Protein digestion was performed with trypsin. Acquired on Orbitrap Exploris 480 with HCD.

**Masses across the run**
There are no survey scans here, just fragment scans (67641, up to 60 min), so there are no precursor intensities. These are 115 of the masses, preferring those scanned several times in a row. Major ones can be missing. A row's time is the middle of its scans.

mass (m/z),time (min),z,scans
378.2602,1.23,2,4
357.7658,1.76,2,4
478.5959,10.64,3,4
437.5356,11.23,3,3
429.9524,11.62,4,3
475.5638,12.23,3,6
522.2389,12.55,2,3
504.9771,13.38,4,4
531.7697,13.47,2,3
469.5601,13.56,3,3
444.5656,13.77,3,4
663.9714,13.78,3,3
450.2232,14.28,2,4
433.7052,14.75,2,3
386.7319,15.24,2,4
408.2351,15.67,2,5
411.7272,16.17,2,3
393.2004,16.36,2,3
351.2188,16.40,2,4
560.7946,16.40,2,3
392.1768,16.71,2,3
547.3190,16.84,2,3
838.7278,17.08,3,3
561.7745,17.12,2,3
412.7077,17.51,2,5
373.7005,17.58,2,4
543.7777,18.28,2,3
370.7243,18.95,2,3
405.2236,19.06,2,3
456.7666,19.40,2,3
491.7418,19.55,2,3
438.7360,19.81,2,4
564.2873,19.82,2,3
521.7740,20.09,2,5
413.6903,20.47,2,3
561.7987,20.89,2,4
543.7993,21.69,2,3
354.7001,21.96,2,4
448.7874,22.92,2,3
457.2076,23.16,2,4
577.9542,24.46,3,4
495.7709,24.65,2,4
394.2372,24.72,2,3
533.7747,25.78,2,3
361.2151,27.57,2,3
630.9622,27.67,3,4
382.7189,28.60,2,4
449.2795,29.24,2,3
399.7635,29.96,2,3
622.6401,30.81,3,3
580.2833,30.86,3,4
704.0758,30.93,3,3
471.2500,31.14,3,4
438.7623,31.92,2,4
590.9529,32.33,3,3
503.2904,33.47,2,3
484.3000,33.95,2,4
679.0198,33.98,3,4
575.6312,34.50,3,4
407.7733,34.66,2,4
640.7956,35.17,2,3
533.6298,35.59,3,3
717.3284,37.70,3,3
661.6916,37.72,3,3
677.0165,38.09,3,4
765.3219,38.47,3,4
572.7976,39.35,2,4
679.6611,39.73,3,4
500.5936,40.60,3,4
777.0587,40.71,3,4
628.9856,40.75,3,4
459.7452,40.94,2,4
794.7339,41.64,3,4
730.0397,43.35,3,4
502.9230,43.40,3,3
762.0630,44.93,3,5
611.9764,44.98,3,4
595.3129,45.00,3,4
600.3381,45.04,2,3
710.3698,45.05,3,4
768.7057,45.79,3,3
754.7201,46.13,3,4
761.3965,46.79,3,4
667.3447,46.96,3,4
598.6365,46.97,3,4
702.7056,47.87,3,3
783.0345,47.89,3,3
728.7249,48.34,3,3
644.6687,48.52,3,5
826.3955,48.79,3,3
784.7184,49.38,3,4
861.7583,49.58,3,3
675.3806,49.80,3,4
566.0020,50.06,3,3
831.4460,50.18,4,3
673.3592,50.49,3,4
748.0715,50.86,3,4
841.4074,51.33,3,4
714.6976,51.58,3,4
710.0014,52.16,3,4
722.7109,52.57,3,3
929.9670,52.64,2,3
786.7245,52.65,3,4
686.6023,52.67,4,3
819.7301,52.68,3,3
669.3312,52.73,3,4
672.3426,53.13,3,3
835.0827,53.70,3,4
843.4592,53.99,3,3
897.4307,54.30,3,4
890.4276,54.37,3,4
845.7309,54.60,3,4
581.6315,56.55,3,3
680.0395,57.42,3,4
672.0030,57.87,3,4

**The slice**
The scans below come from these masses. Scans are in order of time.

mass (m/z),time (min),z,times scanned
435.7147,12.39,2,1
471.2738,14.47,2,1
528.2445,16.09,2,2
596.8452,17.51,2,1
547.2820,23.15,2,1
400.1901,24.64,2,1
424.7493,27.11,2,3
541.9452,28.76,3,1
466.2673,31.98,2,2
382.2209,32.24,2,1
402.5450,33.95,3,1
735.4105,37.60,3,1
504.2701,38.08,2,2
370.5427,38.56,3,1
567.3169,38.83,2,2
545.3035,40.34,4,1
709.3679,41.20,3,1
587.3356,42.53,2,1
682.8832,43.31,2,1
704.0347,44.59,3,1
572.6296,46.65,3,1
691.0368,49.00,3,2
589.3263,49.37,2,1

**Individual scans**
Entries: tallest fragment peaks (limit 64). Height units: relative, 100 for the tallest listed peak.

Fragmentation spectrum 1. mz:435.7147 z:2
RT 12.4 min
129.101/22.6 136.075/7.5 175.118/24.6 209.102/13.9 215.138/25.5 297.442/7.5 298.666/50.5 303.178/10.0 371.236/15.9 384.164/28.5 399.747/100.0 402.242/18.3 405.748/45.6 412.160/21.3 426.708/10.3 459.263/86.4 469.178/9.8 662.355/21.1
Candidate peptides:
#1 (-17.03)-QYHGVQR	99%
Annotation:
129.101/22.6[unassigned] 136.075/7.5[immonium Y] 175.118/24.6[y1] 209.102/13.9[unassigned] 215.138/25.5[unassigned] 297.442/7.5[unassigned] 298.666/50.5[y5^2] 303.178/10.0[y2] 371.236/15.9[unassigned] 384.164/28.5[a3] 399.747/100.0[unassigned] 402.242/18.3[y3] 405.748/45.6[unassigned] 412.160/21.3[b3] 426.708/10.3[precursor-18^2] 459.263/86.4[y4] 469.178/9.8[b4] 662.355/21.1[unassigned]

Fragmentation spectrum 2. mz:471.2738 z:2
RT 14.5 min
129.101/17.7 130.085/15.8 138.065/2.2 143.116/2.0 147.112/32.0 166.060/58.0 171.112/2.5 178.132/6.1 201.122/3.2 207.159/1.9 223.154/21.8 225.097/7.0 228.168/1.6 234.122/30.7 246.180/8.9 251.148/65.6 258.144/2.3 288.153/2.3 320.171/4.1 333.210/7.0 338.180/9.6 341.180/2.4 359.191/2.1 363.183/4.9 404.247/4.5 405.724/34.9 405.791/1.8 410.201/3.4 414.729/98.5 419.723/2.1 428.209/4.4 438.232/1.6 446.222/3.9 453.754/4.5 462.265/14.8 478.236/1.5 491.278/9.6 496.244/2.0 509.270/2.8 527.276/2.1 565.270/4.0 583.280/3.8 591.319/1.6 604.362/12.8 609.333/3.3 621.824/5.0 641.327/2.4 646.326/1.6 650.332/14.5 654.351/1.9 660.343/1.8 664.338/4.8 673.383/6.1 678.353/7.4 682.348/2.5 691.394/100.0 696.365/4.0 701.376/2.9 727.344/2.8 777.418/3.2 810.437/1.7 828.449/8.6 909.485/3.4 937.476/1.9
Candidate peptides:
#1 IHSLSASVK	99%
Annotation:
129.101/17.7[y1-18] 130.085/15.8[y1-17] 138.065/2.2[unassigned] 143.116/2.0[unassigned] 147.112/32.0[y1] 166.060/58.0[unassigned] 171.112/2.5[unassigned] 178.132/6.1[unassigned] 201.122/3.2[internal SL] 207.159/1.9[unassigned] 223.154/21.8[a2] 225.097/7.0[internal HS] 228.168/1.6[y2-18] 234.122/30.7[unassigned] 246.180/8.9[y2] 251.148/65.6[b2] 258.144/2.3[internal ASV] 288.153/2.3[internal SLS] 320.171/4.1[b3-18] 333.210/7.0[y3] 338.180/9.6[b3] 341.180/2.4[unassigned] 359.191/2.1[internal SLSA] 363.183/4.9[unassigned] 404.247/4.5[y4] 405.724/34.9[y8-18^2] 405.791/1.8[unassigned] 410.201/3.4[unassigned] 414.729/98.5[y8^2] 419.723/2.1[unassigned] 428.209/4.4[unassigned] 438.232/1.6[unassigned] 446.222/3.9[unassigned] 453.754/4.5[unassigned] 462.265/14.8[precursor-18^2] 478.236/1.5[unassigned] 491.278/9.6[y5] 496.244/2.0[unassigned] 509.270/2.8[unassigned] 527.276/2.1[unassigned] 565.270/4.0[unassigned] 583.280/3.8[unassigned] 591.319/1.6[b6-18] 604.362/12.8[y6] 609.333/3.3[b6] 621.824/5.0[unassigned] 641.327/2.4[unassigned] 646.326/1.6[unassigned] 650.332/14.5[unassigned] 654.351/1.9[unassigned] 660.343/1.8[unassigned] 664.338/4.8[unassigned] 673.383/6.1[y7-18] 678.353/7.4[b7-18] 682.348/2.5[unassigned] 691.394/100.0[y7] 696.365/4.0[b7] 701.376/2.9[unassigned] 727.344/2.8[unassigned] 777.418/3.2[b8-18] 810.437/1.7[y8-18] 828.449/8.6[y8] 909.485/3.4[unassigned] 937.476/1.9[unassigned]

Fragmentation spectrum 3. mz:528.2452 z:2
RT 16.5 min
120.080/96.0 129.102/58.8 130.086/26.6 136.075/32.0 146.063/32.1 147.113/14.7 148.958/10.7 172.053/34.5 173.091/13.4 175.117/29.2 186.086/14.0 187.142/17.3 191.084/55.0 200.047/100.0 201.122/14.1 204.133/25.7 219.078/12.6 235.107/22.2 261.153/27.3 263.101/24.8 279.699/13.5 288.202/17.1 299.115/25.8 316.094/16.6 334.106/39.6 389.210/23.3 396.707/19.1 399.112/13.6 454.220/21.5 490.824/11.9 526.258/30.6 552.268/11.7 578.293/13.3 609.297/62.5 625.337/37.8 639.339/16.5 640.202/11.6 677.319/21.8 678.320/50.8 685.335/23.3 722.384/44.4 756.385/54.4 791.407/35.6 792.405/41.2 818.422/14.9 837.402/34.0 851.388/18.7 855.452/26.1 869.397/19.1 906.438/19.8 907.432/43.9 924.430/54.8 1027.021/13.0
Candidate peptides:
#1 MSDLGYQNK	99%
Annotation:
120.080/96.0[unassigned] 129.102/58.8[y1-18] 130.086/26.6[y1-17] 136.075/32.0[immonium Y] 146.063/32.1[unassigned] 147.113/14.7[y1] 148.958/10.7[unassigned] 172.053/34.5[unassigned] 173.091/13.4[unassigned] 175.117/29.2[unassigned] 186.086/14.0[unassigned] 187.142/17.3[unassigned] 191.084/55.0[a2] 200.047/100.0[unassigned] 201.122/14.1[unassigned] 204.133/25.7[unassigned] 219.078/12.6[b2] 235.107/22.2[unassigned] 261.153/27.3[y2] 263.101/24.8[unassigned] 279.699/13.5[unassigned] 288.202/17.1[unassigned] 299.115/25.8[unassigned] 316.094/16.6[b3-18] 334.106/39.6[b3] 389.210/23.3[y3] 396.707/19.1[unassigned] 399.112/13.6[unassigned] 454.220/21.5[y8-17^2] 490.824/11.9[unassigned] 526.258/30.6[unassigned] 552.268/11.7[y4] 578.293/13.3[unassigned] 609.297/62.5[y5] 625.337/37.8[unassigned] 639.339/16.5[unassigned] 640.202/11.6[unassigned] 677.319/21.8[unassigned] 678.320/50.8[unassigned] 685.335/23.3[unassigned] 722.384/44.4[y6] 756.385/54.4[unassigned] 791.407/35.6[unassigned] 792.405/41.2[unassigned] 818.422/14.9[unassigned] 837.402/34.0[y7] 851.388/18.7[unassigned] 855.452/26.1[unassigned] 869.397/19.1[unassigned] 906.438/19.8[y8-18] 907.432/43.9[y8-17] 924.430/54.8[y8] 1027.021/13.0[unassigned]

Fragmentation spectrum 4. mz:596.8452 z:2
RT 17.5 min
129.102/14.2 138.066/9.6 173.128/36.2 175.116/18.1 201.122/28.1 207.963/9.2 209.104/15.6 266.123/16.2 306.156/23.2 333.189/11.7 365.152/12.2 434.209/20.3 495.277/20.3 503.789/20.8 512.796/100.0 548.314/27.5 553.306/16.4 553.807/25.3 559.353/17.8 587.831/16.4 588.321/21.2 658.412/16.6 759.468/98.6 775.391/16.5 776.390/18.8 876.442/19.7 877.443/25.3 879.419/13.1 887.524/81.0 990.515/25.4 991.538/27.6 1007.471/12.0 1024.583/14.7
Candidate peptides:
#1 PAHQTVIITGR	99%
Annotation:
129.102/14.2[unassigned] 138.066/9.6[unassigned] 173.128/36.2[internal TV-28] 175.116/18.1[y1] 201.122/28.1[internal TV] 207.963/9.2[unassigned] 209.104/15.6[internal AH] 266.123/16.2[internal HQ] 306.156/23.2[b3] 333.189/11.7[y3] 365.152/12.2[unassigned] 434.209/20.3[b4] 495.277/20.3[unassigned] 503.789/20.8[y9-18^2] 512.796/100.0[y9^2] 548.314/27.5[y10^2] 553.306/16.4[unassigned] 553.807/25.3[unassigned] 559.353/17.8[y5] 587.831/16.4[precursor-18^2] 588.321/21.2[precursor-17^2] 658.412/16.6[y6] 759.468/98.6[y7] 775.391/16.5[unassigned] 776.390/18.8[unassigned] 876.442/19.7[unassigned] 877.443/25.3[unassigned] 879.419/13.1[unassigned] 887.524/81.0[y8] 990.515/25.4[unassigned] 991.538/27.6[unassigned] 1007.471/12.0[unassigned] 1024.583/14.7[y9]

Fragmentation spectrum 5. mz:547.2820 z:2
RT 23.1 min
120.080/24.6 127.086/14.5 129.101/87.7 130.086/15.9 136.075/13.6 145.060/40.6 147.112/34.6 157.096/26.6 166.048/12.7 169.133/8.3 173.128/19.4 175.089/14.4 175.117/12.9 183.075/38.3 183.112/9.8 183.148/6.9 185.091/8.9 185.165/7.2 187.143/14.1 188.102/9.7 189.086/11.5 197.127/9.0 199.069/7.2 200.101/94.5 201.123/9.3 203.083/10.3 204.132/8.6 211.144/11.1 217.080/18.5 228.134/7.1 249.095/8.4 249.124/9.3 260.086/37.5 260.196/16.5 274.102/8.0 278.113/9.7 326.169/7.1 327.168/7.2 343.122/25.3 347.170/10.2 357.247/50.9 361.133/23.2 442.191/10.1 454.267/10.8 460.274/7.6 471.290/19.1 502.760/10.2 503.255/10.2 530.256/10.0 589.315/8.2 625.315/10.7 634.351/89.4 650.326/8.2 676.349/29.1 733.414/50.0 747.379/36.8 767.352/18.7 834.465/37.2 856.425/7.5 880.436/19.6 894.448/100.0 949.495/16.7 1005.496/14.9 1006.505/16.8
Candidate peptides:
#1 SGDTVYNPIK	99%
Annotation:
120.080/24.6[unassigned] 127.086/14.5[unassigned] 129.101/87.7[y1-18] 130.086/15.9[y1-17] 136.075/13.6[immonium Y] 145.060/40.6[b2] 147.112/34.6[y1] 157.096/26.6[unassigned] 166.048/12.7[unassigned] 169.133/8.3[unassigned] 173.128/19.4[unassigned] 175.089/14.4[unassigned] 175.117/12.9[unassigned] 183.075/38.3[unassigned] 183.112/9.8[unassigned] 183.148/6.9[unassigned] 185.091/8.9[unassigned] 185.165/7.2[unassigned] 187.143/14.1[unassigned] 188.102/9.7[unassigned] 189.086/11.5[unassigned] 197.127/9.0[unassigned] 199.069/7.2[unassigned] 200.101/94.5[unassigned] 201.123/9.3[unassigned] 203.083/10.3[unassigned] 204.132/8.6[unassigned] 211.144/11.1[unassigned] 217.080/18.5[unassigned] 228.134/7.1[unassigned] 249.095/8.4[unassigned] 249.124/9.3[unassigned] 260.086/37.5[b3] 260.196/16.5[y2] 274.102/8.0[internal GDT] 278.113/9.7[unassigned] 326.169/7.1[unassigned] 327.168/7.2[unassigned] 343.122/25.3[b4-18] 347.170/10.2[unassigned] 357.247/50.9[y3] 361.133/23.2[b4] 442.191/10.1[b5-18] 454.267/10.8[y4-17] 460.274/7.6[unassigned] 471.290/19.1[y4] 502.760/10.2[unassigned] 503.255/10.2[unassigned] 530.256/10.0[unassigned] 589.315/8.2[unassigned] 625.315/10.7[unassigned] 634.351/89.4[y5] 650.326/8.2[unassigned] 676.349/29.1[unassigned] 733.414/50.0[y6] 747.379/36.8[unassigned] 767.352/18.7[unassigned] 834.465/37.2[y7] 856.425/7.5[unassigned] 880.436/19.6[unassigned] 894.448/100.0[unassigned] 949.495/16.7[y8] 1005.496/14.9[unassigned] 1006.505/16.8[y9]

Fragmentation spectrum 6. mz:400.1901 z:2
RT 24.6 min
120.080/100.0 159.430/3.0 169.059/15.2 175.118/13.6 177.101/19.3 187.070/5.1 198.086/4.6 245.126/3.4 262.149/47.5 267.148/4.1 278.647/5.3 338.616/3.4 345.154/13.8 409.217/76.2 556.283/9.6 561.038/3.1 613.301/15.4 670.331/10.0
Candidate peptides:
#1 EGGFFSR	99%
Annotation:
120.080/100.0[immonium F] 159.430/3.0[unassigned] 169.059/15.2[b2-18] 175.118/13.6[y1] 177.101/19.3[unassigned] 187.070/5.1[b2] 198.086/4.6[unassigned] 245.126/3.4[y2-17] 262.149/47.5[y2] 267.148/4.1[unassigned] 278.647/5.3[y4^2] 338.616/3.4[unassigned] 345.154/13.8[unassigned] 409.217/76.2[y3] 556.283/9.6[y4] 561.038/3.1[unassigned] 613.301/15.4[y5] 670.331/10.0[y6]

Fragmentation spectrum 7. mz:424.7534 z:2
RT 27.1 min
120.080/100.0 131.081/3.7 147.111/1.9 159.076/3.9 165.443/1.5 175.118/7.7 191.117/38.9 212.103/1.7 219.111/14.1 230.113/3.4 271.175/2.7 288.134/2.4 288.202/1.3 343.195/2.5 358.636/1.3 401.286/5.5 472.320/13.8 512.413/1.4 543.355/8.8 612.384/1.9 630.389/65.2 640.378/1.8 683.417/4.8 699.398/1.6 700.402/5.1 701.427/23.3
Candidate peptides:
#1 FASAALIR	99%
Annotation:
120.080/100.0[immonium F] 131.081/3.7[internal AS-28] 147.111/1.9[unassigned] 159.076/3.9[internal AS] 165.443/1.5[unassigned] 175.118/7.7[y1] 191.117/38.9[a2] 212.103/1.7[internal ASA-18] 219.111/14.1[b2] 230.113/3.4[internal ASA] 271.175/2.7[y2-17] 288.134/2.4[b3-18] 288.202/1.3[y2] 343.195/2.5[internal SAAL] 358.636/1.3[unassigned] 401.286/5.5[y3] 472.320/13.8[y4] 512.413/1.4[unassigned] 543.355/8.8[y5] 612.384/1.9[y6-18] 630.389/65.2[y6] 640.378/1.8[unassigned] 683.417/4.8[y7-18] 699.398/1.6[unassigned] 700.402/5.1[unassigned] 701.427/23.3[y7]

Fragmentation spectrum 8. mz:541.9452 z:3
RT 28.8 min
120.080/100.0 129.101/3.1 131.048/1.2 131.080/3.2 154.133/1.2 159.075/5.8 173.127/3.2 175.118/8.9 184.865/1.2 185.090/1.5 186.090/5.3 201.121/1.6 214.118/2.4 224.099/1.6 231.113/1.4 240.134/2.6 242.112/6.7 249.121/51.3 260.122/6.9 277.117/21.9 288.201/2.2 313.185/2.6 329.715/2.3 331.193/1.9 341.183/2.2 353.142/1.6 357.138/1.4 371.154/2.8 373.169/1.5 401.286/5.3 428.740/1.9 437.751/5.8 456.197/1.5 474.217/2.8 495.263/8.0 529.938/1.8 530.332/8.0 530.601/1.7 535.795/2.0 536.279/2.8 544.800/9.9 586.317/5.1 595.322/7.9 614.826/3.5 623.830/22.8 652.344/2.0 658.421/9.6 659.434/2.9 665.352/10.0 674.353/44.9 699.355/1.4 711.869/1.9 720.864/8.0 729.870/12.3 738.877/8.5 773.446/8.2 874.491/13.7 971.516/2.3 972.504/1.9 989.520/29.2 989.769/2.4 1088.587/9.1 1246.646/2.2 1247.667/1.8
Candidate peptides:
#1 FETGTVDTDKELLR	99%
Annotation:
120.080/100.0[immonium F] 129.101/3.1[unassigned] 131.048/1.2[unassigned] 131.080/3.2[internal TG-28] 154.133/1.2[unassigned] 159.075/5.8[internal TG] 173.127/3.2[internal TV-28] 175.118/8.9[y1] 184.865/1.2[unassigned] 185.090/1.5[unassigned] 186.090/5.3[unassigned] 201.121/1.6[internal TV] 214.118/2.4[unassigned] 224.099/1.6[unassigned] 231.113/1.4[unassigned] 240.134/2.6[unassigned] 242.112/6.7[internal TGT-18] 249.121/51.3[a2] 260.122/6.9[internal TGT] 277.117/21.9[b2] 288.201/2.2[y2] 313.185/2.6[unassigned] 329.715/2.3[y5^2] 331.193/1.9[unassigned] 341.183/2.2[unassigned] 353.142/1.6[unassigned] 357.138/1.4[unassigned] 371.154/2.8[unassigned] 373.169/1.5[internal DKE] 401.286/5.3[y3] 428.740/1.9[y7-18^2] 437.751/5.8[y7^2] 456.197/1.5[unassigned] 474.217/2.8[internal TDKE] 495.263/8.0[y8^2] 529.938/1.8[unassigned] 530.332/8.0[y4] 530.601/1.7[unassigned] 535.795/2.0[y9-18^2] 536.279/2.8[y9-17^2] 544.800/9.9[y9^2] 586.317/5.1[y10-18^2] 595.322/7.9[y10^2] 614.826/3.5[y11-18^2] 623.830/22.8[y11^2] 652.344/2.0[unassigned] 658.421/9.6[y5] 659.434/2.9[unassigned] 665.352/10.0[y12-18^2] 674.353/44.9[y12^2] 699.355/1.4[unassigned] 711.869/1.9[unassigned] 720.864/8.0[unassigned] 729.870/12.3[y13-18^2] 738.877/8.5[y13^2] 773.446/8.2[y6] 874.491/13.7[y7] 971.516/2.3[y8-18] 972.504/1.9[y8-17] 989.520/29.2[y8] 989.769/2.4[unassigned] 1088.587/9.1[y9] 1246.646/2.2[y11] 1247.667/1.8[unassigned]

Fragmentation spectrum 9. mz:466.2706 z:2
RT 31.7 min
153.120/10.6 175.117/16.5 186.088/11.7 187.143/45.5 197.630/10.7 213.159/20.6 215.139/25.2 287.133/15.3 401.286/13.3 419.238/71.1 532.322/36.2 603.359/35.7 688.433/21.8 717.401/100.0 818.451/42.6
Candidate peptides:
#1 LTNALPFR	99%
Annotation:
153.120/10.6[unassigned] 175.117/16.5[y1] 186.088/11.7[internal NA] 187.143/45.5[a2] 197.630/10.7[unassigned] 213.159/20.6[unassigned] 215.139/25.2[b2] 287.133/15.3[internal TNA] 401.286/13.3[unassigned] 419.238/71.1[y3] 532.322/36.2[y4] 603.359/35.7[y5] 688.433/21.8[unassigned] 717.401/100.0[y6] 818.451/42.6[y7]

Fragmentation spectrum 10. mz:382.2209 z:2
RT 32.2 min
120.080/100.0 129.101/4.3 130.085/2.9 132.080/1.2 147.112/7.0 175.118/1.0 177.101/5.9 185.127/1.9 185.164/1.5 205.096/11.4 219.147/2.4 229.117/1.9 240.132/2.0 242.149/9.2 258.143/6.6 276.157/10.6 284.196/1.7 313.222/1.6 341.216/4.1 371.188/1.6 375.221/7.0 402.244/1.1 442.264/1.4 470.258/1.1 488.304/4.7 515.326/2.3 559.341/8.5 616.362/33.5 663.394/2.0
Candidate peptides:
#1 FGALDIK	75%
#2 FGGLLEK	10%
The evidence is split between these peptides.
Annotation for the leading candidate:
120.080/100.0[immonium F] 129.101/4.3[y1-18] 130.085/2.9[y1-17] 132.080/1.2[unassigned] 147.112/7.0[y1] 175.118/1.0[unassigned] 177.101/5.9[a2] 185.127/1.9[internal AL] 185.164/1.5[unassigned] 205.096/11.4[b2] 219.147/2.4[unassigned] 229.117/1.9[internal LD] 240.132/2.0[unassigned] 242.149/9.2[internal GAL] 258.143/6.6[unassigned] 276.157/10.6[unassigned] 284.196/1.7[unassigned] 313.222/1.6[unassigned] 341.216/4.1[unassigned] 371.188/1.6[unassigned] 375.221/7.0[y3] 402.244/1.1[unassigned] 442.264/1.4[unassigned] 470.258/1.1[unassigned] 488.304/4.7[y4] 515.326/2.3[unassigned] 559.341/8.5[y5] 616.362/33.5[y6] 663.394/2.0[unassigned]

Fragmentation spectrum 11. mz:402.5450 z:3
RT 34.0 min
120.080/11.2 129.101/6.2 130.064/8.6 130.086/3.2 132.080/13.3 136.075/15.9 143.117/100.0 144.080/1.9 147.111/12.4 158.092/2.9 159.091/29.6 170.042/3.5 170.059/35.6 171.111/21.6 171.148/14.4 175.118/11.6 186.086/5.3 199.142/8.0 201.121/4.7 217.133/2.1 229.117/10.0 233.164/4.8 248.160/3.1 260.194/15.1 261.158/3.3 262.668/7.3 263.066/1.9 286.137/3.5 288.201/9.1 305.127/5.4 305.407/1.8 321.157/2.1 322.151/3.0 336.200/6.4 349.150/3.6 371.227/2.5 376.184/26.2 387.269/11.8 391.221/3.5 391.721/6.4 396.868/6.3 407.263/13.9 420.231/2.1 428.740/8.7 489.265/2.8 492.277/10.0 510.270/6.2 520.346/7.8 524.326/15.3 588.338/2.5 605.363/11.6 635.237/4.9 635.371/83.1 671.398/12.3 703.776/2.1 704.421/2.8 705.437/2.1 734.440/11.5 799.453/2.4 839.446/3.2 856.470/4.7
Candidate peptides:
#1 WYGQFHVLR	99%
Annotation:
120.080/11.2[immonium F] 129.101/6.2[unassigned] 130.064/8.6[unassigned] 130.086/3.2[unassigned] 132.080/13.3[unassigned] 136.075/15.9[immonium Y] 143.117/100.0[unassigned] 144.080/1.9[unassigned] 147.111/12.4[unassigned] 158.092/2.9[y1-17] 159.091/29.6[immonium W] 170.042/3.5[unassigned] 170.059/35.6[unassigned] 171.111/21.6[unassigned] 171.148/14.4[unassigned] 175.118/11.6[y1] 186.086/5.3[unassigned] 199.142/8.0[unassigned] 201.121/4.7[unassigned] 217.133/2.1[unassigned] 229.117/10.0[unassigned] 233.164/4.8[unassigned] 248.160/3.1[unassigned] 260.194/15.1[unassigned] 261.158/3.3[unassigned] 262.668/7.3[y4^2] 263.066/1.9[unassigned] 286.137/3.5[unassigned] 288.201/9.1[y2] 305.127/5.4[unassigned] 305.407/1.8[unassigned] 321.157/2.1[unassigned] 322.151/3.0[a2] 336.200/6.4[y5^2] 349.150/3.6[internal YGQ] 371.227/2.5[unassigned] 376.184/26.2[unassigned] 387.269/11.8[y3] 391.221/3.5[unassigned] 391.721/6.4[y6-17^2] 396.868/6.3[precursor-17^3] 407.263/13.9[unassigned] 420.231/2.1[y7-17^2] 428.740/8.7[y7^2] 489.265/2.8[unassigned] 492.277/10.0[unassigned] 510.270/6.2[y8^2] 520.346/7.8[unassigned] 524.326/15.3[y4] 588.338/2.5[unassigned] 605.363/11.6[unassigned] 635.237/4.9[unassigned] 635.371/83.1[unassigned] 671.398/12.3[y5] 703.776/2.1[unassigned] 704.421/2.8[unassigned] 705.437/2.1[unassigned] 734.440/11.5[unassigned] 799.453/2.4[y6] 839.446/3.2[y7-17] 856.470/4.7[y7]

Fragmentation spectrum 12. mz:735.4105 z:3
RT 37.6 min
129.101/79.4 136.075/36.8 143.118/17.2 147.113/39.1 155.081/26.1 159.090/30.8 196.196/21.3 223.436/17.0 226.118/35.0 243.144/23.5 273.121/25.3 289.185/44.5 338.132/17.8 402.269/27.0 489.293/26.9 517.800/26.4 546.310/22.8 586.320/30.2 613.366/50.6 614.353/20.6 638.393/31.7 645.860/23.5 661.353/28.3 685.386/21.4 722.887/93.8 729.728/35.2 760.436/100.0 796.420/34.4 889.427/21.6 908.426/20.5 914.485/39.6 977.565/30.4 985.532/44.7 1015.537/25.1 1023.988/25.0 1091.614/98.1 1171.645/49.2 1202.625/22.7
Candidate peptides:
#1 KLNSAVFPGAQGGPLEHVIAAK	98%
Annotation:
129.101/79.4[y1-18] 136.075/36.8[unassigned] 143.118/17.2[unassigned] 147.113/39.1[y1] 155.081/26.1[internal PG] 159.090/30.8[unassigned] 196.196/21.3[unassigned] 223.436/17.0[unassigned] 226.118/35.0[internal PGA] 243.144/23.5[unassigned] 273.121/25.3[unassigned] 289.185/44.5[y3] 338.132/17.8[unassigned] 402.269/27.0[y4] 489.293/26.9[y9^2] 517.800/26.4[y10^2] 546.310/22.8[y11^2] 586.320/30.2[unassigned] 613.366/50.6[b6] 614.353/20.6[unassigned] 638.393/31.7[y6] 645.860/23.5[y13^2] 661.353/28.3[unassigned] 685.386/21.4[unassigned] 722.887/93.8[y15^2] 729.728/35.2[precursor-17^3] 760.436/100.0[b7] 796.420/34.4[y16^2] 889.427/21.6[unassigned] 908.426/20.5[unassigned] 914.485/39.6[b9] 977.565/30.4[y9] 985.532/44.7[b10] 1015.537/25.1[unassigned] 1023.988/25.0[unassigned] 1091.614/98.1[y11] 1171.645/49.2[unassigned] 1202.625/22.7[y12-17]

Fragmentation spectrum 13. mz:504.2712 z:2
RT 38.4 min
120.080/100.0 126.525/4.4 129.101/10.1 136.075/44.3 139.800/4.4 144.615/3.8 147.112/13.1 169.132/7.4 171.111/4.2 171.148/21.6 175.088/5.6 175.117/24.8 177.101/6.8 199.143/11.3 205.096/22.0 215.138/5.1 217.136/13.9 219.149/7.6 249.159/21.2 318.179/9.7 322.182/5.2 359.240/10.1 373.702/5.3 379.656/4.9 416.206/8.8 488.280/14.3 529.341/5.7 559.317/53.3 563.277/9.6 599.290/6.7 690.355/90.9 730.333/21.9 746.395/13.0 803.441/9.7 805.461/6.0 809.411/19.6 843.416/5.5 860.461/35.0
Candidate peptides:
#1 FGIMAEALR	99%
Annotation:
120.080/100.0[immonium F] 126.525/4.4[unassigned] 129.101/10.1[unassigned] 136.075/44.3[unassigned] 139.800/4.4[unassigned] 144.615/3.8[unassigned] 147.112/13.1[unassigned] 169.132/7.4[unassigned] 171.111/4.2[internal GI] 171.148/21.6[unassigned] 175.088/5.6[unassigned] 175.117/24.8[y1] 177.101/6.8[a2] 199.143/11.3[unassigned] 205.096/22.0[b2] 215.138/5.1[unassigned] 217.136/13.9[unassigned] 219.149/7.6[unassigned] 249.159/21.2[unassigned] 318.179/9.7[b3] 322.182/5.2[unassigned] 359.240/10.1[y3] 373.702/5.3[unassigned] 379.656/4.9[unassigned] 416.206/8.8[unassigned] 488.280/14.3[y4] 529.341/5.7[unassigned] 559.317/53.3[y5] 563.277/9.6[unassigned] 599.290/6.7[unassigned] 690.355/90.9[y6] 730.333/21.9[unassigned] 746.395/13.0[unassigned] 803.441/9.7[y7] 805.461/6.0[unassigned] 809.411/19.6[unassigned] 843.416/5.5[unassigned] 860.461/35.0[y8]

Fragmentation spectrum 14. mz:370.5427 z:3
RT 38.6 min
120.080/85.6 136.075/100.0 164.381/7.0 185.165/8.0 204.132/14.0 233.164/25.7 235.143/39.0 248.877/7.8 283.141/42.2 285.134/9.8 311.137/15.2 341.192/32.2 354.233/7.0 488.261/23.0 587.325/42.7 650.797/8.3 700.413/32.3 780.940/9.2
Candidate peptides:
#1 VYFLVFHGK	99%
Annotation:
120.080/85.6[immonium F] 136.075/100.0[immonium Y] 164.381/7.0[unassigned] 185.165/8.0[unassigned] 204.132/14.0[y2] 233.164/25.7[unassigned] 235.143/39.0[a2] 248.877/7.8[unassigned] 283.141/42.2[internal YF-28] 285.134/9.8[internal FH] 311.137/15.2[internal YF] 341.192/32.2[y3] 354.233/7.0[unassigned] 488.261/23.0[y4] 587.325/42.7[y5] 650.797/8.3[unassigned] 700.413/32.3[y6] 780.940/9.2[unassigned]

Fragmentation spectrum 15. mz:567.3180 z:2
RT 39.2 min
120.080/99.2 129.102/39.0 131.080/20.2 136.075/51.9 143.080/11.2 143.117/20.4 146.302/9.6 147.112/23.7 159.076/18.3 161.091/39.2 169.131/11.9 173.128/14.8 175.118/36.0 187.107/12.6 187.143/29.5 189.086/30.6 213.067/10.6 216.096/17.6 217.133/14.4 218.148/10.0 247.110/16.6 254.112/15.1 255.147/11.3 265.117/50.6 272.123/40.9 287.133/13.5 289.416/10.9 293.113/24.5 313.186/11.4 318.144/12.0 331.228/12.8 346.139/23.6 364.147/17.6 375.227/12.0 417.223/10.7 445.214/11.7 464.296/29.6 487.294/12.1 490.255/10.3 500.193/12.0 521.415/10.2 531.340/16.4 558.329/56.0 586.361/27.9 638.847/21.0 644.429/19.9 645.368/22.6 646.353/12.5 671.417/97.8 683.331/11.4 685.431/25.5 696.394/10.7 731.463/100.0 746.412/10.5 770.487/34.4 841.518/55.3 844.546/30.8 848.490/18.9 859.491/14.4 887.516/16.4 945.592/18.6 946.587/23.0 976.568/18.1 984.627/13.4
Candidate peptides:
#1 EYAVLAQLAR	90%
Annotation:
120.080/99.2[unassigned] 129.102/39.0[unassigned] 131.080/20.2[unassigned] 136.075/51.9[immonium Y] 143.080/11.2[unassigned] 143.117/20.4[unassigned] 146.302/9.6[unassigned] 147.112/23.7[unassigned] 159.076/18.3[unassigned] 161.091/39.2[unassigned] 169.131/11.9[unassigned] 173.128/14.8[unassigned] 175.118/36.0[y1] 187.107/12.6[unassigned] 187.143/29.5[unassigned] 189.086/30.6[unassigned] 213.067/10.6[unassigned] 216.096/17.6[unassigned] 217.133/14.4[unassigned] 218.148/10.0[unassigned] 247.110/16.6[unassigned] 254.112/15.1[unassigned] 255.147/11.3[unassigned] 265.117/50.6[a2] 272.123/40.9[unassigned] 287.133/13.5[unassigned] 289.416/10.9[unassigned] 293.113/24.5[b2] 313.186/11.4[internal LAQ] 318.144/12.0[unassigned] 331.228/12.8[unassigned] 346.139/23.6[b3-18] 364.147/17.6[b3] 375.227/12.0[unassigned] 417.223/10.7[unassigned] 445.214/11.7[b4-18] 464.296/29.6[unassigned] 487.294/12.1[y4] 490.255/10.3[unassigned] 500.193/12.0[unassigned] 521.415/10.2[unassigned] 531.340/16.4[unassigned] 558.329/56.0[y5] 586.361/27.9[unassigned] 638.847/21.0[unassigned] 644.429/19.9[unassigned] 645.368/22.6[unassigned] 646.353/12.5[unassigned] 671.417/97.8[y6] 683.331/11.4[unassigned] 685.431/25.5[unassigned] 696.394/10.7[unassigned] 731.463/100.0[unassigned] 746.412/10.5[unassigned] 770.487/34.4[y7] 841.518/55.3[y8] 844.546/30.8[unassigned] 848.490/18.9[unassigned] 859.491/14.4[unassigned] 887.516/16.4[unassigned] 945.592/18.6[unassigned] 946.587/23.0[unassigned] 976.568/18.1[unassigned] 984.627/13.4[unassigned]

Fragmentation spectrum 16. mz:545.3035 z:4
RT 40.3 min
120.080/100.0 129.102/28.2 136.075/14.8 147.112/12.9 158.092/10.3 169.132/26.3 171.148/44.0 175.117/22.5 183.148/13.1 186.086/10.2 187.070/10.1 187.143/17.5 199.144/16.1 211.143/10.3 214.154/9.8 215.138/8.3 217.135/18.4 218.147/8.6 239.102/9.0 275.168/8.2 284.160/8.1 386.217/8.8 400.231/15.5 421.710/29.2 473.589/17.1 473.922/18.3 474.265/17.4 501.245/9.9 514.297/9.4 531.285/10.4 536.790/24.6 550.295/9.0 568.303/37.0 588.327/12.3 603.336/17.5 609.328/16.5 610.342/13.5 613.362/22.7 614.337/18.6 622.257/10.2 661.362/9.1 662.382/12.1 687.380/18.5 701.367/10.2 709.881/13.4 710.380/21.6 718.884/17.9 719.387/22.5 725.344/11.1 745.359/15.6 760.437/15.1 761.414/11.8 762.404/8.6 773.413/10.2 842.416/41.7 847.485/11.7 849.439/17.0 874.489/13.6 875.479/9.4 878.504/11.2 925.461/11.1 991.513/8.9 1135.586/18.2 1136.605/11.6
Candidate peptides:
#1 KLNSAVFPGGQGGPLMHVIAGK	60%
#2 none of these	40%
Annotation:
120.080/100.0[immonium F] 129.102/28.2[y1-18] 136.075/14.8[unassigned] 147.112/12.9[y1] 158.092/10.3[unassigned] 169.132/26.3[unassigned] 171.148/44.0[unassigned] 175.117/22.5[unassigned] 183.148/13.1[unassigned] 186.086/10.2[unassigned] 187.070/10.1[unassigned] 187.143/17.5[unassigned] 199.144/16.1[unassigned] 211.143/10.3[unassigned] 214.154/9.8[unassigned] 215.138/8.3[unassigned] 217.135/18.4[unassigned] 218.147/8.6[unassigned] 239.102/9.0[unassigned] 275.168/8.2[y3] 284.160/8.1[unassigned] 386.217/8.8[unassigned] 400.231/15.5[unassigned] 421.710/29.2[unassigned] 473.589/17.1[y15^3] 473.922/18.3[y15^3 M+1] 474.265/17.4[unassigned] 501.245/9.9[unassigned] 514.297/9.4[b5] 531.285/10.4[unassigned] 536.790/24.6[unassigned] 550.295/9.0[b11^2] 568.303/37.0[unassigned] 588.327/12.3[unassigned] 603.336/17.5[unassigned] 609.328/16.5[unassigned] 610.342/13.5[unassigned] 613.362/22.7[b6] 614.337/18.6[unassigned] 622.257/10.2[unassigned] 661.362/9.1[y14^2] 662.382/12.1[unassigned] 687.380/18.5[unassigned] 701.367/10.2[y15-17^2] 709.881/13.4[y15^2] 710.380/21.6[y15^2 M+1] 718.884/17.9[unassigned] 719.387/22.5[unassigned] 725.344/11.1[unassigned] 745.359/15.6[unassigned] 760.437/15.1[b7] 761.414/11.8[unassigned] 762.404/8.6[unassigned] 773.413/10.2[unassigned] 842.416/41.7[unassigned] 847.485/11.7[unassigned] 849.439/17.0[unassigned] 874.489/13.6[unassigned] 875.479/9.4[unassigned] 878.504/11.2[unassigned] 925.461/11.1[unassigned] 991.513/8.9[unassigned] 1135.586/18.2[unassigned] 1136.605/11.6[unassigned]

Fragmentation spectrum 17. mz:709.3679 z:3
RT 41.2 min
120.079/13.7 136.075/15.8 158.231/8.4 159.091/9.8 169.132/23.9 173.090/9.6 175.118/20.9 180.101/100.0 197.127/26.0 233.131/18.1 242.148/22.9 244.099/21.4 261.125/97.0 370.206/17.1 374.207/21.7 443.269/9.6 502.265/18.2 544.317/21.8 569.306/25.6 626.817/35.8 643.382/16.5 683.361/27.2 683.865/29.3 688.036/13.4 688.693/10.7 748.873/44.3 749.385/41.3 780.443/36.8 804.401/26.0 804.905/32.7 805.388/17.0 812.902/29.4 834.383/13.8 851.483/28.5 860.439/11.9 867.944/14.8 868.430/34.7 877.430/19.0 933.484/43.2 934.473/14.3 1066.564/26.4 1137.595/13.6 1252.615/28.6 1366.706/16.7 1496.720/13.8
Candidate peptides:
#1 LM(+15.99)LQQMIDASQAHVNGVVR	99%
Annotation:
120.079/13.7[unassigned] 136.075/15.8[unassigned] 158.231/8.4[unassigned] 159.091/9.8[unassigned] 169.132/23.9[unassigned] 173.090/9.6[unassigned] 175.118/20.9[y1] 180.101/100.0[unassigned] 197.127/26.0[b2-64] 233.131/18.1[a2] 242.148/22.9[internal LQ] 244.099/21.4[unassigned] 261.125/97.0[b2] 370.206/17.1[internal LQQ] 374.207/21.7[b3] 443.269/9.6[unassigned] 502.265/18.2[b4] 544.317/21.8[y5] 569.306/25.6[y11^2] 626.817/35.8[y12^2] 643.382/16.5[y6] 683.361/27.2[y13^2] 683.865/29.3[y13^2 M+1] 688.036/13.4[unassigned] 688.693/10.7[unassigned] 748.873/44.3[y14^2] 749.385/41.3[unassigned] 780.443/36.8[y7] 804.401/26.0[y15-17^2] 804.905/32.7[y15-17^2 M+1] 805.388/17.0[unassigned] 812.902/29.4[y15^2] 834.383/13.8[unassigned] 851.483/28.5[y8] 860.439/11.9[unassigned] 867.944/14.8[y16-18^2] 868.430/34.7[y16-17^2] 877.430/19.0[b16^2] 933.484/43.2[y17^2] 934.473/14.3[unassigned] 1066.564/26.4[y10] 1137.595/13.6[y11] 1252.615/28.6[y12] 1366.706/16.7[unassigned] 1496.720/13.8[unassigned]

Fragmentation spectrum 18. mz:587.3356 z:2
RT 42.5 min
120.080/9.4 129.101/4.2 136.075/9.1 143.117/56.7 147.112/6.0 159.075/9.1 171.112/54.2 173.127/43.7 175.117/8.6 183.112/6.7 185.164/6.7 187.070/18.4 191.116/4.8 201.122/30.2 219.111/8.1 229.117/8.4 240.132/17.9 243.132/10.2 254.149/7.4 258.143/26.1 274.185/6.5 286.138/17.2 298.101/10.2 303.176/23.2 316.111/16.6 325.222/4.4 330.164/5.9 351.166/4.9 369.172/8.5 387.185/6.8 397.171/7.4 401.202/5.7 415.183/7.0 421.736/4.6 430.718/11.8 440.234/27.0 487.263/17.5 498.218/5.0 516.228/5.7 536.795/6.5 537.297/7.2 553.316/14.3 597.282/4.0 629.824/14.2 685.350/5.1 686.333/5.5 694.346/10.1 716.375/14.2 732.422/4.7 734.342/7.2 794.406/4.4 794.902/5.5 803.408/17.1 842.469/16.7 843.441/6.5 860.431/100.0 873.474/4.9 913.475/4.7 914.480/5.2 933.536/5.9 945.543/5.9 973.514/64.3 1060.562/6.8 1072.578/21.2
Candidate peptides: unassigned
Some peaks fit a peptide that may have been co-isolated: VASLEGEVLGSYLHGAR/3 at m/z 586.64, with b2 171.112, y1 175.117, b3 258.143, y3 303.176, y4 440.234, b7 686.333, y8 860.431

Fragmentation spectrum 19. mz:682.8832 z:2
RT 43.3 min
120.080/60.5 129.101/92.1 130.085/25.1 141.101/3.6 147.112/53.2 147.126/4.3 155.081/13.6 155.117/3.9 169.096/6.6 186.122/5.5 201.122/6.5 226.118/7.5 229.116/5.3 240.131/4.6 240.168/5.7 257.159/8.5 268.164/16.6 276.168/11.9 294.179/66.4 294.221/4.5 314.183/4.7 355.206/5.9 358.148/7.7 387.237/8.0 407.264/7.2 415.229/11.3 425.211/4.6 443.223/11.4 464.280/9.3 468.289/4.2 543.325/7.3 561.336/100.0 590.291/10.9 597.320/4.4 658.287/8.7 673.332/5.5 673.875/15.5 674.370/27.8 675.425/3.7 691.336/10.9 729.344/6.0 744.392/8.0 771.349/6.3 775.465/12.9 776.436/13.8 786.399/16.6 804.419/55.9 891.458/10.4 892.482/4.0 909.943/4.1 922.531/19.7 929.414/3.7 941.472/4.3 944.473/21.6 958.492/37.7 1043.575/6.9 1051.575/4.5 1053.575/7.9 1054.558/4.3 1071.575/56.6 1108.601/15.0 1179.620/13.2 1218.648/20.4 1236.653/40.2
Candidate peptides:
#1 KGAGEFTLPGLFK	99%
Annotation:
120.080/60.5[immonium F] 129.101/92.1[y1-18] 130.085/25.1[y1-17] 141.101/3.6[unassigned] 147.112/53.2[y1] 147.126/4.3[unassigned] 155.081/13.6[internal PG] 155.117/3.9[unassigned] 169.096/6.6[b2-17] 186.122/5.5[b2] 201.122/6.5[unassigned] 226.118/7.5[unassigned] 229.116/5.3[unassigned] 240.131/4.6[b3-17] 240.168/5.7[unassigned] 257.159/8.5[b3] 268.164/16.6[internal LPG] 276.168/11.9[y2-18] 294.179/66.4[y2] 294.221/4.5[unassigned] 314.183/4.7[b4] 355.206/5.9[unassigned] 358.148/7.7[unassigned] 387.237/8.0[unassigned] 407.264/7.2[y3] 415.229/11.3[a5] 425.211/4.6[b5-18] 443.223/11.4[b5] 464.280/9.3[y4] 468.289/4.2[unassigned] 543.325/7.3[unassigned] 561.336/100.0[y5] 590.291/10.9[b6] 597.320/4.4[unassigned] 658.287/8.7[unassigned] 673.332/5.5[b7-18] 673.875/15.5[precursor-18^2] 674.370/27.8[precursor-17^2] 675.425/3.7[unassigned] 691.336/10.9[b7] 729.344/6.0[unassigned] 744.392/8.0[unassigned] 771.349/6.3[unassigned] 775.465/12.9[y7] 776.436/13.8[unassigned] 786.399/16.6[unassigned] 804.419/55.9[b8] 891.458/10.4[unassigned] 892.482/4.0[unassigned] 909.943/4.1[unassigned] 922.531/19.7[y8] 929.414/3.7[unassigned] 941.472/4.3[b10-17] 944.473/21.6[unassigned] 958.492/37.7[b10] 1043.575/6.9[a11] 1051.575/4.5[y9] 1053.575/7.9[b11-18] 1054.558/4.3[b11-17] 1071.575/56.6[b11] 1108.601/15.0[y10] 1179.620/13.2[y11] 1218.648/20.4[b12] 1236.653/40.2[y12]

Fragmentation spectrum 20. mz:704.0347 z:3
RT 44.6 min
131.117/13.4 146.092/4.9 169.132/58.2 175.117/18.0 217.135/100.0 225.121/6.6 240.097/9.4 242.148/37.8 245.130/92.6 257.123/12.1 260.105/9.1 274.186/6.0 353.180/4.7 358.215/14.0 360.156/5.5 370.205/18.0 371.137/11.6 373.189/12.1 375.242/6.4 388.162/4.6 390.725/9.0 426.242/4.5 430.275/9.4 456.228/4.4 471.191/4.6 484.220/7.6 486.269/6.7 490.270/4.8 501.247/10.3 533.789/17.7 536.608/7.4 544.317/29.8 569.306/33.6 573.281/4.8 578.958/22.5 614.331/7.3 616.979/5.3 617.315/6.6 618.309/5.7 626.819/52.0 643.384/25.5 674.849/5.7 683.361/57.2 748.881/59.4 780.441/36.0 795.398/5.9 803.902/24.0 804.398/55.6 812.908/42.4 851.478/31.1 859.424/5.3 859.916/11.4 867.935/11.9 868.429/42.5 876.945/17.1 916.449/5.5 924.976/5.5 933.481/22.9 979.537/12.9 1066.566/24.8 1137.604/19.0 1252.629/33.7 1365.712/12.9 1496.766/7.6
Against scan 17, this peptide measures about 16.00 Da lighter. The peaks in common include scan 17's y11, y11^2, y12, y12^2, y13^2, y14^2, y15^2 and y17^2. Shifted by that mass: that scan's b2 to 245.130, b3 to 358.215, b4 to 486.269.
Candidate peptides:
#1 LMLQQMIDASQAHVNGVVR	99%
Annotation:
131.117/13.4[unassigned] 146.092/4.9[unassigned] 169.132/58.2[unassigned] 175.117/18.0[y1] 217.135/100.0[a2] 225.121/6.6[unassigned] 240.097/9.4[unassigned] 242.148/37.8[internal LQ] 245.130/92.6[b2] 257.123/12.1[internal QQ] 260.105/9.1[internal QM] 274.186/6.0[y2] 353.180/4.7[unassigned] 358.215/14.0[b3] 360.156/5.5[internal MID] 370.205/18.0[internal LQQ] 371.137/11.6[unassigned] 373.189/12.1[internal MLQ] 375.242/6.4[unassigned] 388.162/4.6[internal QQM] 390.725/9.0[y7^2] 426.242/4.5[y8^2] 430.275/9.4[y4] 456.228/4.4[unassigned] 471.191/4.6[unassigned] 484.220/7.6[unassigned] 486.269/6.7[b4] 490.270/4.8[y9^2] 501.247/10.3[internal MLQQ] 533.789/17.7[y10^2] 536.608/7.4[unassigned] 544.317/29.8[y5] 569.306/33.6[y11^2] 573.281/4.8[unassigned] 578.958/22.5[unassigned] 614.331/7.3[b5] 616.979/5.3[unassigned] 617.315/6.6[unassigned] 618.309/5.7[y12-17^2] 626.819/52.0[y12^2] 643.384/25.5[y6] 674.849/5.7[y13-17^2] 683.361/57.2[y13^2] 748.881/59.4[y14^2] 780.441/36.0[y7] 795.398/5.9[unassigned] 803.902/24.0[y15-18^2] 804.398/55.6[y15-17^2] 812.908/42.4[y15^2] 851.478/31.1[y8] 859.424/5.3[unassigned] 859.916/11.4[unassigned] 867.935/11.9[y16-18^2] 868.429/42.5[y16-17^2] 876.945/17.1[y16^2] 916.449/5.5[unassigned] 924.976/5.5[y17-17^2] 933.481/22.9[y17^2] 979.537/12.9[y9] 1066.566/24.8[y10] 1137.604/19.0[y11] 1252.629/33.7[y12] 1365.712/12.9[y13] 1496.766/7.6[y14]

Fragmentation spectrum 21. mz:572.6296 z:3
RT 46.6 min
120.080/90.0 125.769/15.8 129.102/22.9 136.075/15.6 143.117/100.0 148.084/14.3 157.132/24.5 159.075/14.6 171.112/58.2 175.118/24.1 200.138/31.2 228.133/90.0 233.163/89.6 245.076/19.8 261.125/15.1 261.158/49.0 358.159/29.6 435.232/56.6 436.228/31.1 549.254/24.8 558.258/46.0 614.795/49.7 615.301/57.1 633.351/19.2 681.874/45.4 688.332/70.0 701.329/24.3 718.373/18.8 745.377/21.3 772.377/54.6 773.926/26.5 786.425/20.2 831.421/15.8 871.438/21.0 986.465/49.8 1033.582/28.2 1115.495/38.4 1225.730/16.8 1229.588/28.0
Candidate peptides:
#1 GGILFLEDVAEHPYR	99%
Annotation:
120.080/90.0[immonium F] 125.769/15.8[unassigned] 129.102/22.9[unassigned] 136.075/15.6[immonium Y] 143.117/100.0[internal GI-28] 148.084/14.3[unassigned] 157.132/24.5[unassigned] 159.075/14.6[unassigned] 171.112/58.2[internal GI] 175.118/24.1[y1] 200.138/31.2[a3] 228.133/90.0[b3] 233.163/89.6[internal LF-28] 245.076/19.8[internal ED] 261.125/15.1[unassigned] 261.158/49.0[internal LF] 358.159/29.6[internal LED] 435.232/56.6[y3] 436.228/31.1[y7^2] 549.254/24.8[y9-18^2] 558.258/46.0[y9^2] 614.795/49.7[y10^2] 615.301/57.1[y10^2 M+1] 633.351/19.2[unassigned] 681.874/45.4[unassigned] 688.332/70.0[y11^2] 701.329/24.3[y5] 718.373/18.8[unassigned] 745.377/21.3[unassigned] 772.377/54.6[y6] 773.926/26.5[unassigned] 786.425/20.2[unassigned] 831.421/15.8[unassigned] 871.438/21.0[y7] 986.465/49.8[y8] 1033.582/28.2[unassigned] 1115.495/38.4[y9] 1225.730/16.8[unassigned] 1229.588/28.0[unassigned]

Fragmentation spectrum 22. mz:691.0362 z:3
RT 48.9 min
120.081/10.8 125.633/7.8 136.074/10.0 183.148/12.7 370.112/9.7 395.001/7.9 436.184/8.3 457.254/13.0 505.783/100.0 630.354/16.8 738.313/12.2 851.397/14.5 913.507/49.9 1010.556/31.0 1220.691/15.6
Candidate peptides:
#1 IADSMGYIPLPPSVVEQVR	90%
Annotation:
120.081/10.8[unassigned] 125.633/7.8[unassigned] 136.074/10.0[immonium Y] 183.148/12.7[unassigned] 370.112/9.7[unassigned] 395.001/7.9[unassigned] 436.184/8.3[unassigned] 457.254/13.0[y8^2] 505.783/100.0[y9^2] 630.354/16.8[y5] 738.313/12.2[b7] 851.397/14.5[b8] 913.507/49.9[y8] 1010.556/31.0[y9] 1220.691/15.6[y11]

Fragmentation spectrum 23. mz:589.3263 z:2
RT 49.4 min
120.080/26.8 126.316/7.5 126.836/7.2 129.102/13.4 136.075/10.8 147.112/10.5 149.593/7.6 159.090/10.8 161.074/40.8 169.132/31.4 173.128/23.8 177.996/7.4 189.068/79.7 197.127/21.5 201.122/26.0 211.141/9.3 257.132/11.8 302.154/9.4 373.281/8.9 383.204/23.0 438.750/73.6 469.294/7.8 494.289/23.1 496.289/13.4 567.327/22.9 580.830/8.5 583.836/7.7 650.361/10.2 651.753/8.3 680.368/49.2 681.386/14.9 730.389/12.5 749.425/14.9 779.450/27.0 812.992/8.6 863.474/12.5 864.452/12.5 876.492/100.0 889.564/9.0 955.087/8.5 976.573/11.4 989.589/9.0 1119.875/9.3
Candidate peptides:
#1 GMLPVWLAYK	99%
Annotation:
120.080/26.8[unassigned] 126.316/7.5[unassigned] 126.836/7.2[unassigned] 129.102/13.4[y1-18] 136.075/10.8[immonium Y] 147.112/10.5[y1] 149.593/7.6[unassigned] 159.090/10.8[immonium W] 161.074/40.8[a2] 169.132/31.4[internal PV-28] 173.128/23.8[unassigned] 177.996/7.4[unassigned] 189.068/79.7[b2] 197.127/21.5[internal PV] 201.122/26.0[unassigned] 211.141/9.3[internal LP] 257.132/11.8[unassigned] 302.154/9.4[b3] 373.281/8.9[unassigned] 383.204/23.0[internal PVW] 438.750/73.6[y7^2] 469.294/7.8[unassigned] 494.289/23.1[y4] 496.289/13.4[internal LPVW] 567.327/22.9[internal PVWLA] 580.830/8.5[unassigned] 583.836/7.7[unassigned] 650.361/10.2[unassigned] 651.753/8.3[unassigned] 680.368/49.2[y5] 681.386/14.9[unassigned] 730.389/12.5[internal PVWLAY] 749.425/14.9[unassigned] 779.450/27.0[y6] 812.992/8.6[unassigned] 863.474/12.5[unassigned] 864.452/12.5[unassigned] 876.492/100.0[y7] 889.564/9.0[unassigned] 955.087/8.5[unassigned] 976.573/11.4[unassigned] 989.589/9.0[y8] 1119.875/9.3[unassigned]

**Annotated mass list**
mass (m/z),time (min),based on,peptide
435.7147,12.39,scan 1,(-17.03)-QYHGVQR
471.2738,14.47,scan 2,IHSLSASVK
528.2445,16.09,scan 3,MSDLGYQNK
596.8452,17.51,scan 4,PAHQTVIITGR
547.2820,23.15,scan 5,SGDTVYNPIK
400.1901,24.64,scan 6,EGGFFSR
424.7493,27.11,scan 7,FASAALIR
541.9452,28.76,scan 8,FETGTVDTDKELLR
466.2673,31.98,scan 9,LTNALPFR
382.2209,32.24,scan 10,FGALDIK (uncertain)
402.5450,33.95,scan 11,WYGQFHVLR
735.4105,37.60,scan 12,KLNSAVFPGAQGGPLEHVIAAK
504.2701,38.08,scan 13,FGIMAEALR
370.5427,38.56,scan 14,VYFLVFHGK
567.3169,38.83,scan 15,EYAVLAQLAR
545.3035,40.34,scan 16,KLNSAVFPGGQGGPLMHVIAGK (uncertain)
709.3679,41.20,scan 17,LM(+15.99)LQQMIDASQAHVNGVVR
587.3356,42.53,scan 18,unknown
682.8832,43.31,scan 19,KGAGEFTLPGLFK
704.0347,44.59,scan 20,LMLQQMIDASQAHVNGVVR
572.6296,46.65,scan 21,GGILFLEDVAEHPYR
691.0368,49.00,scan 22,IADSMGYIPLPPSVVEQVR
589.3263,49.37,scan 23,GMLPVWLAYK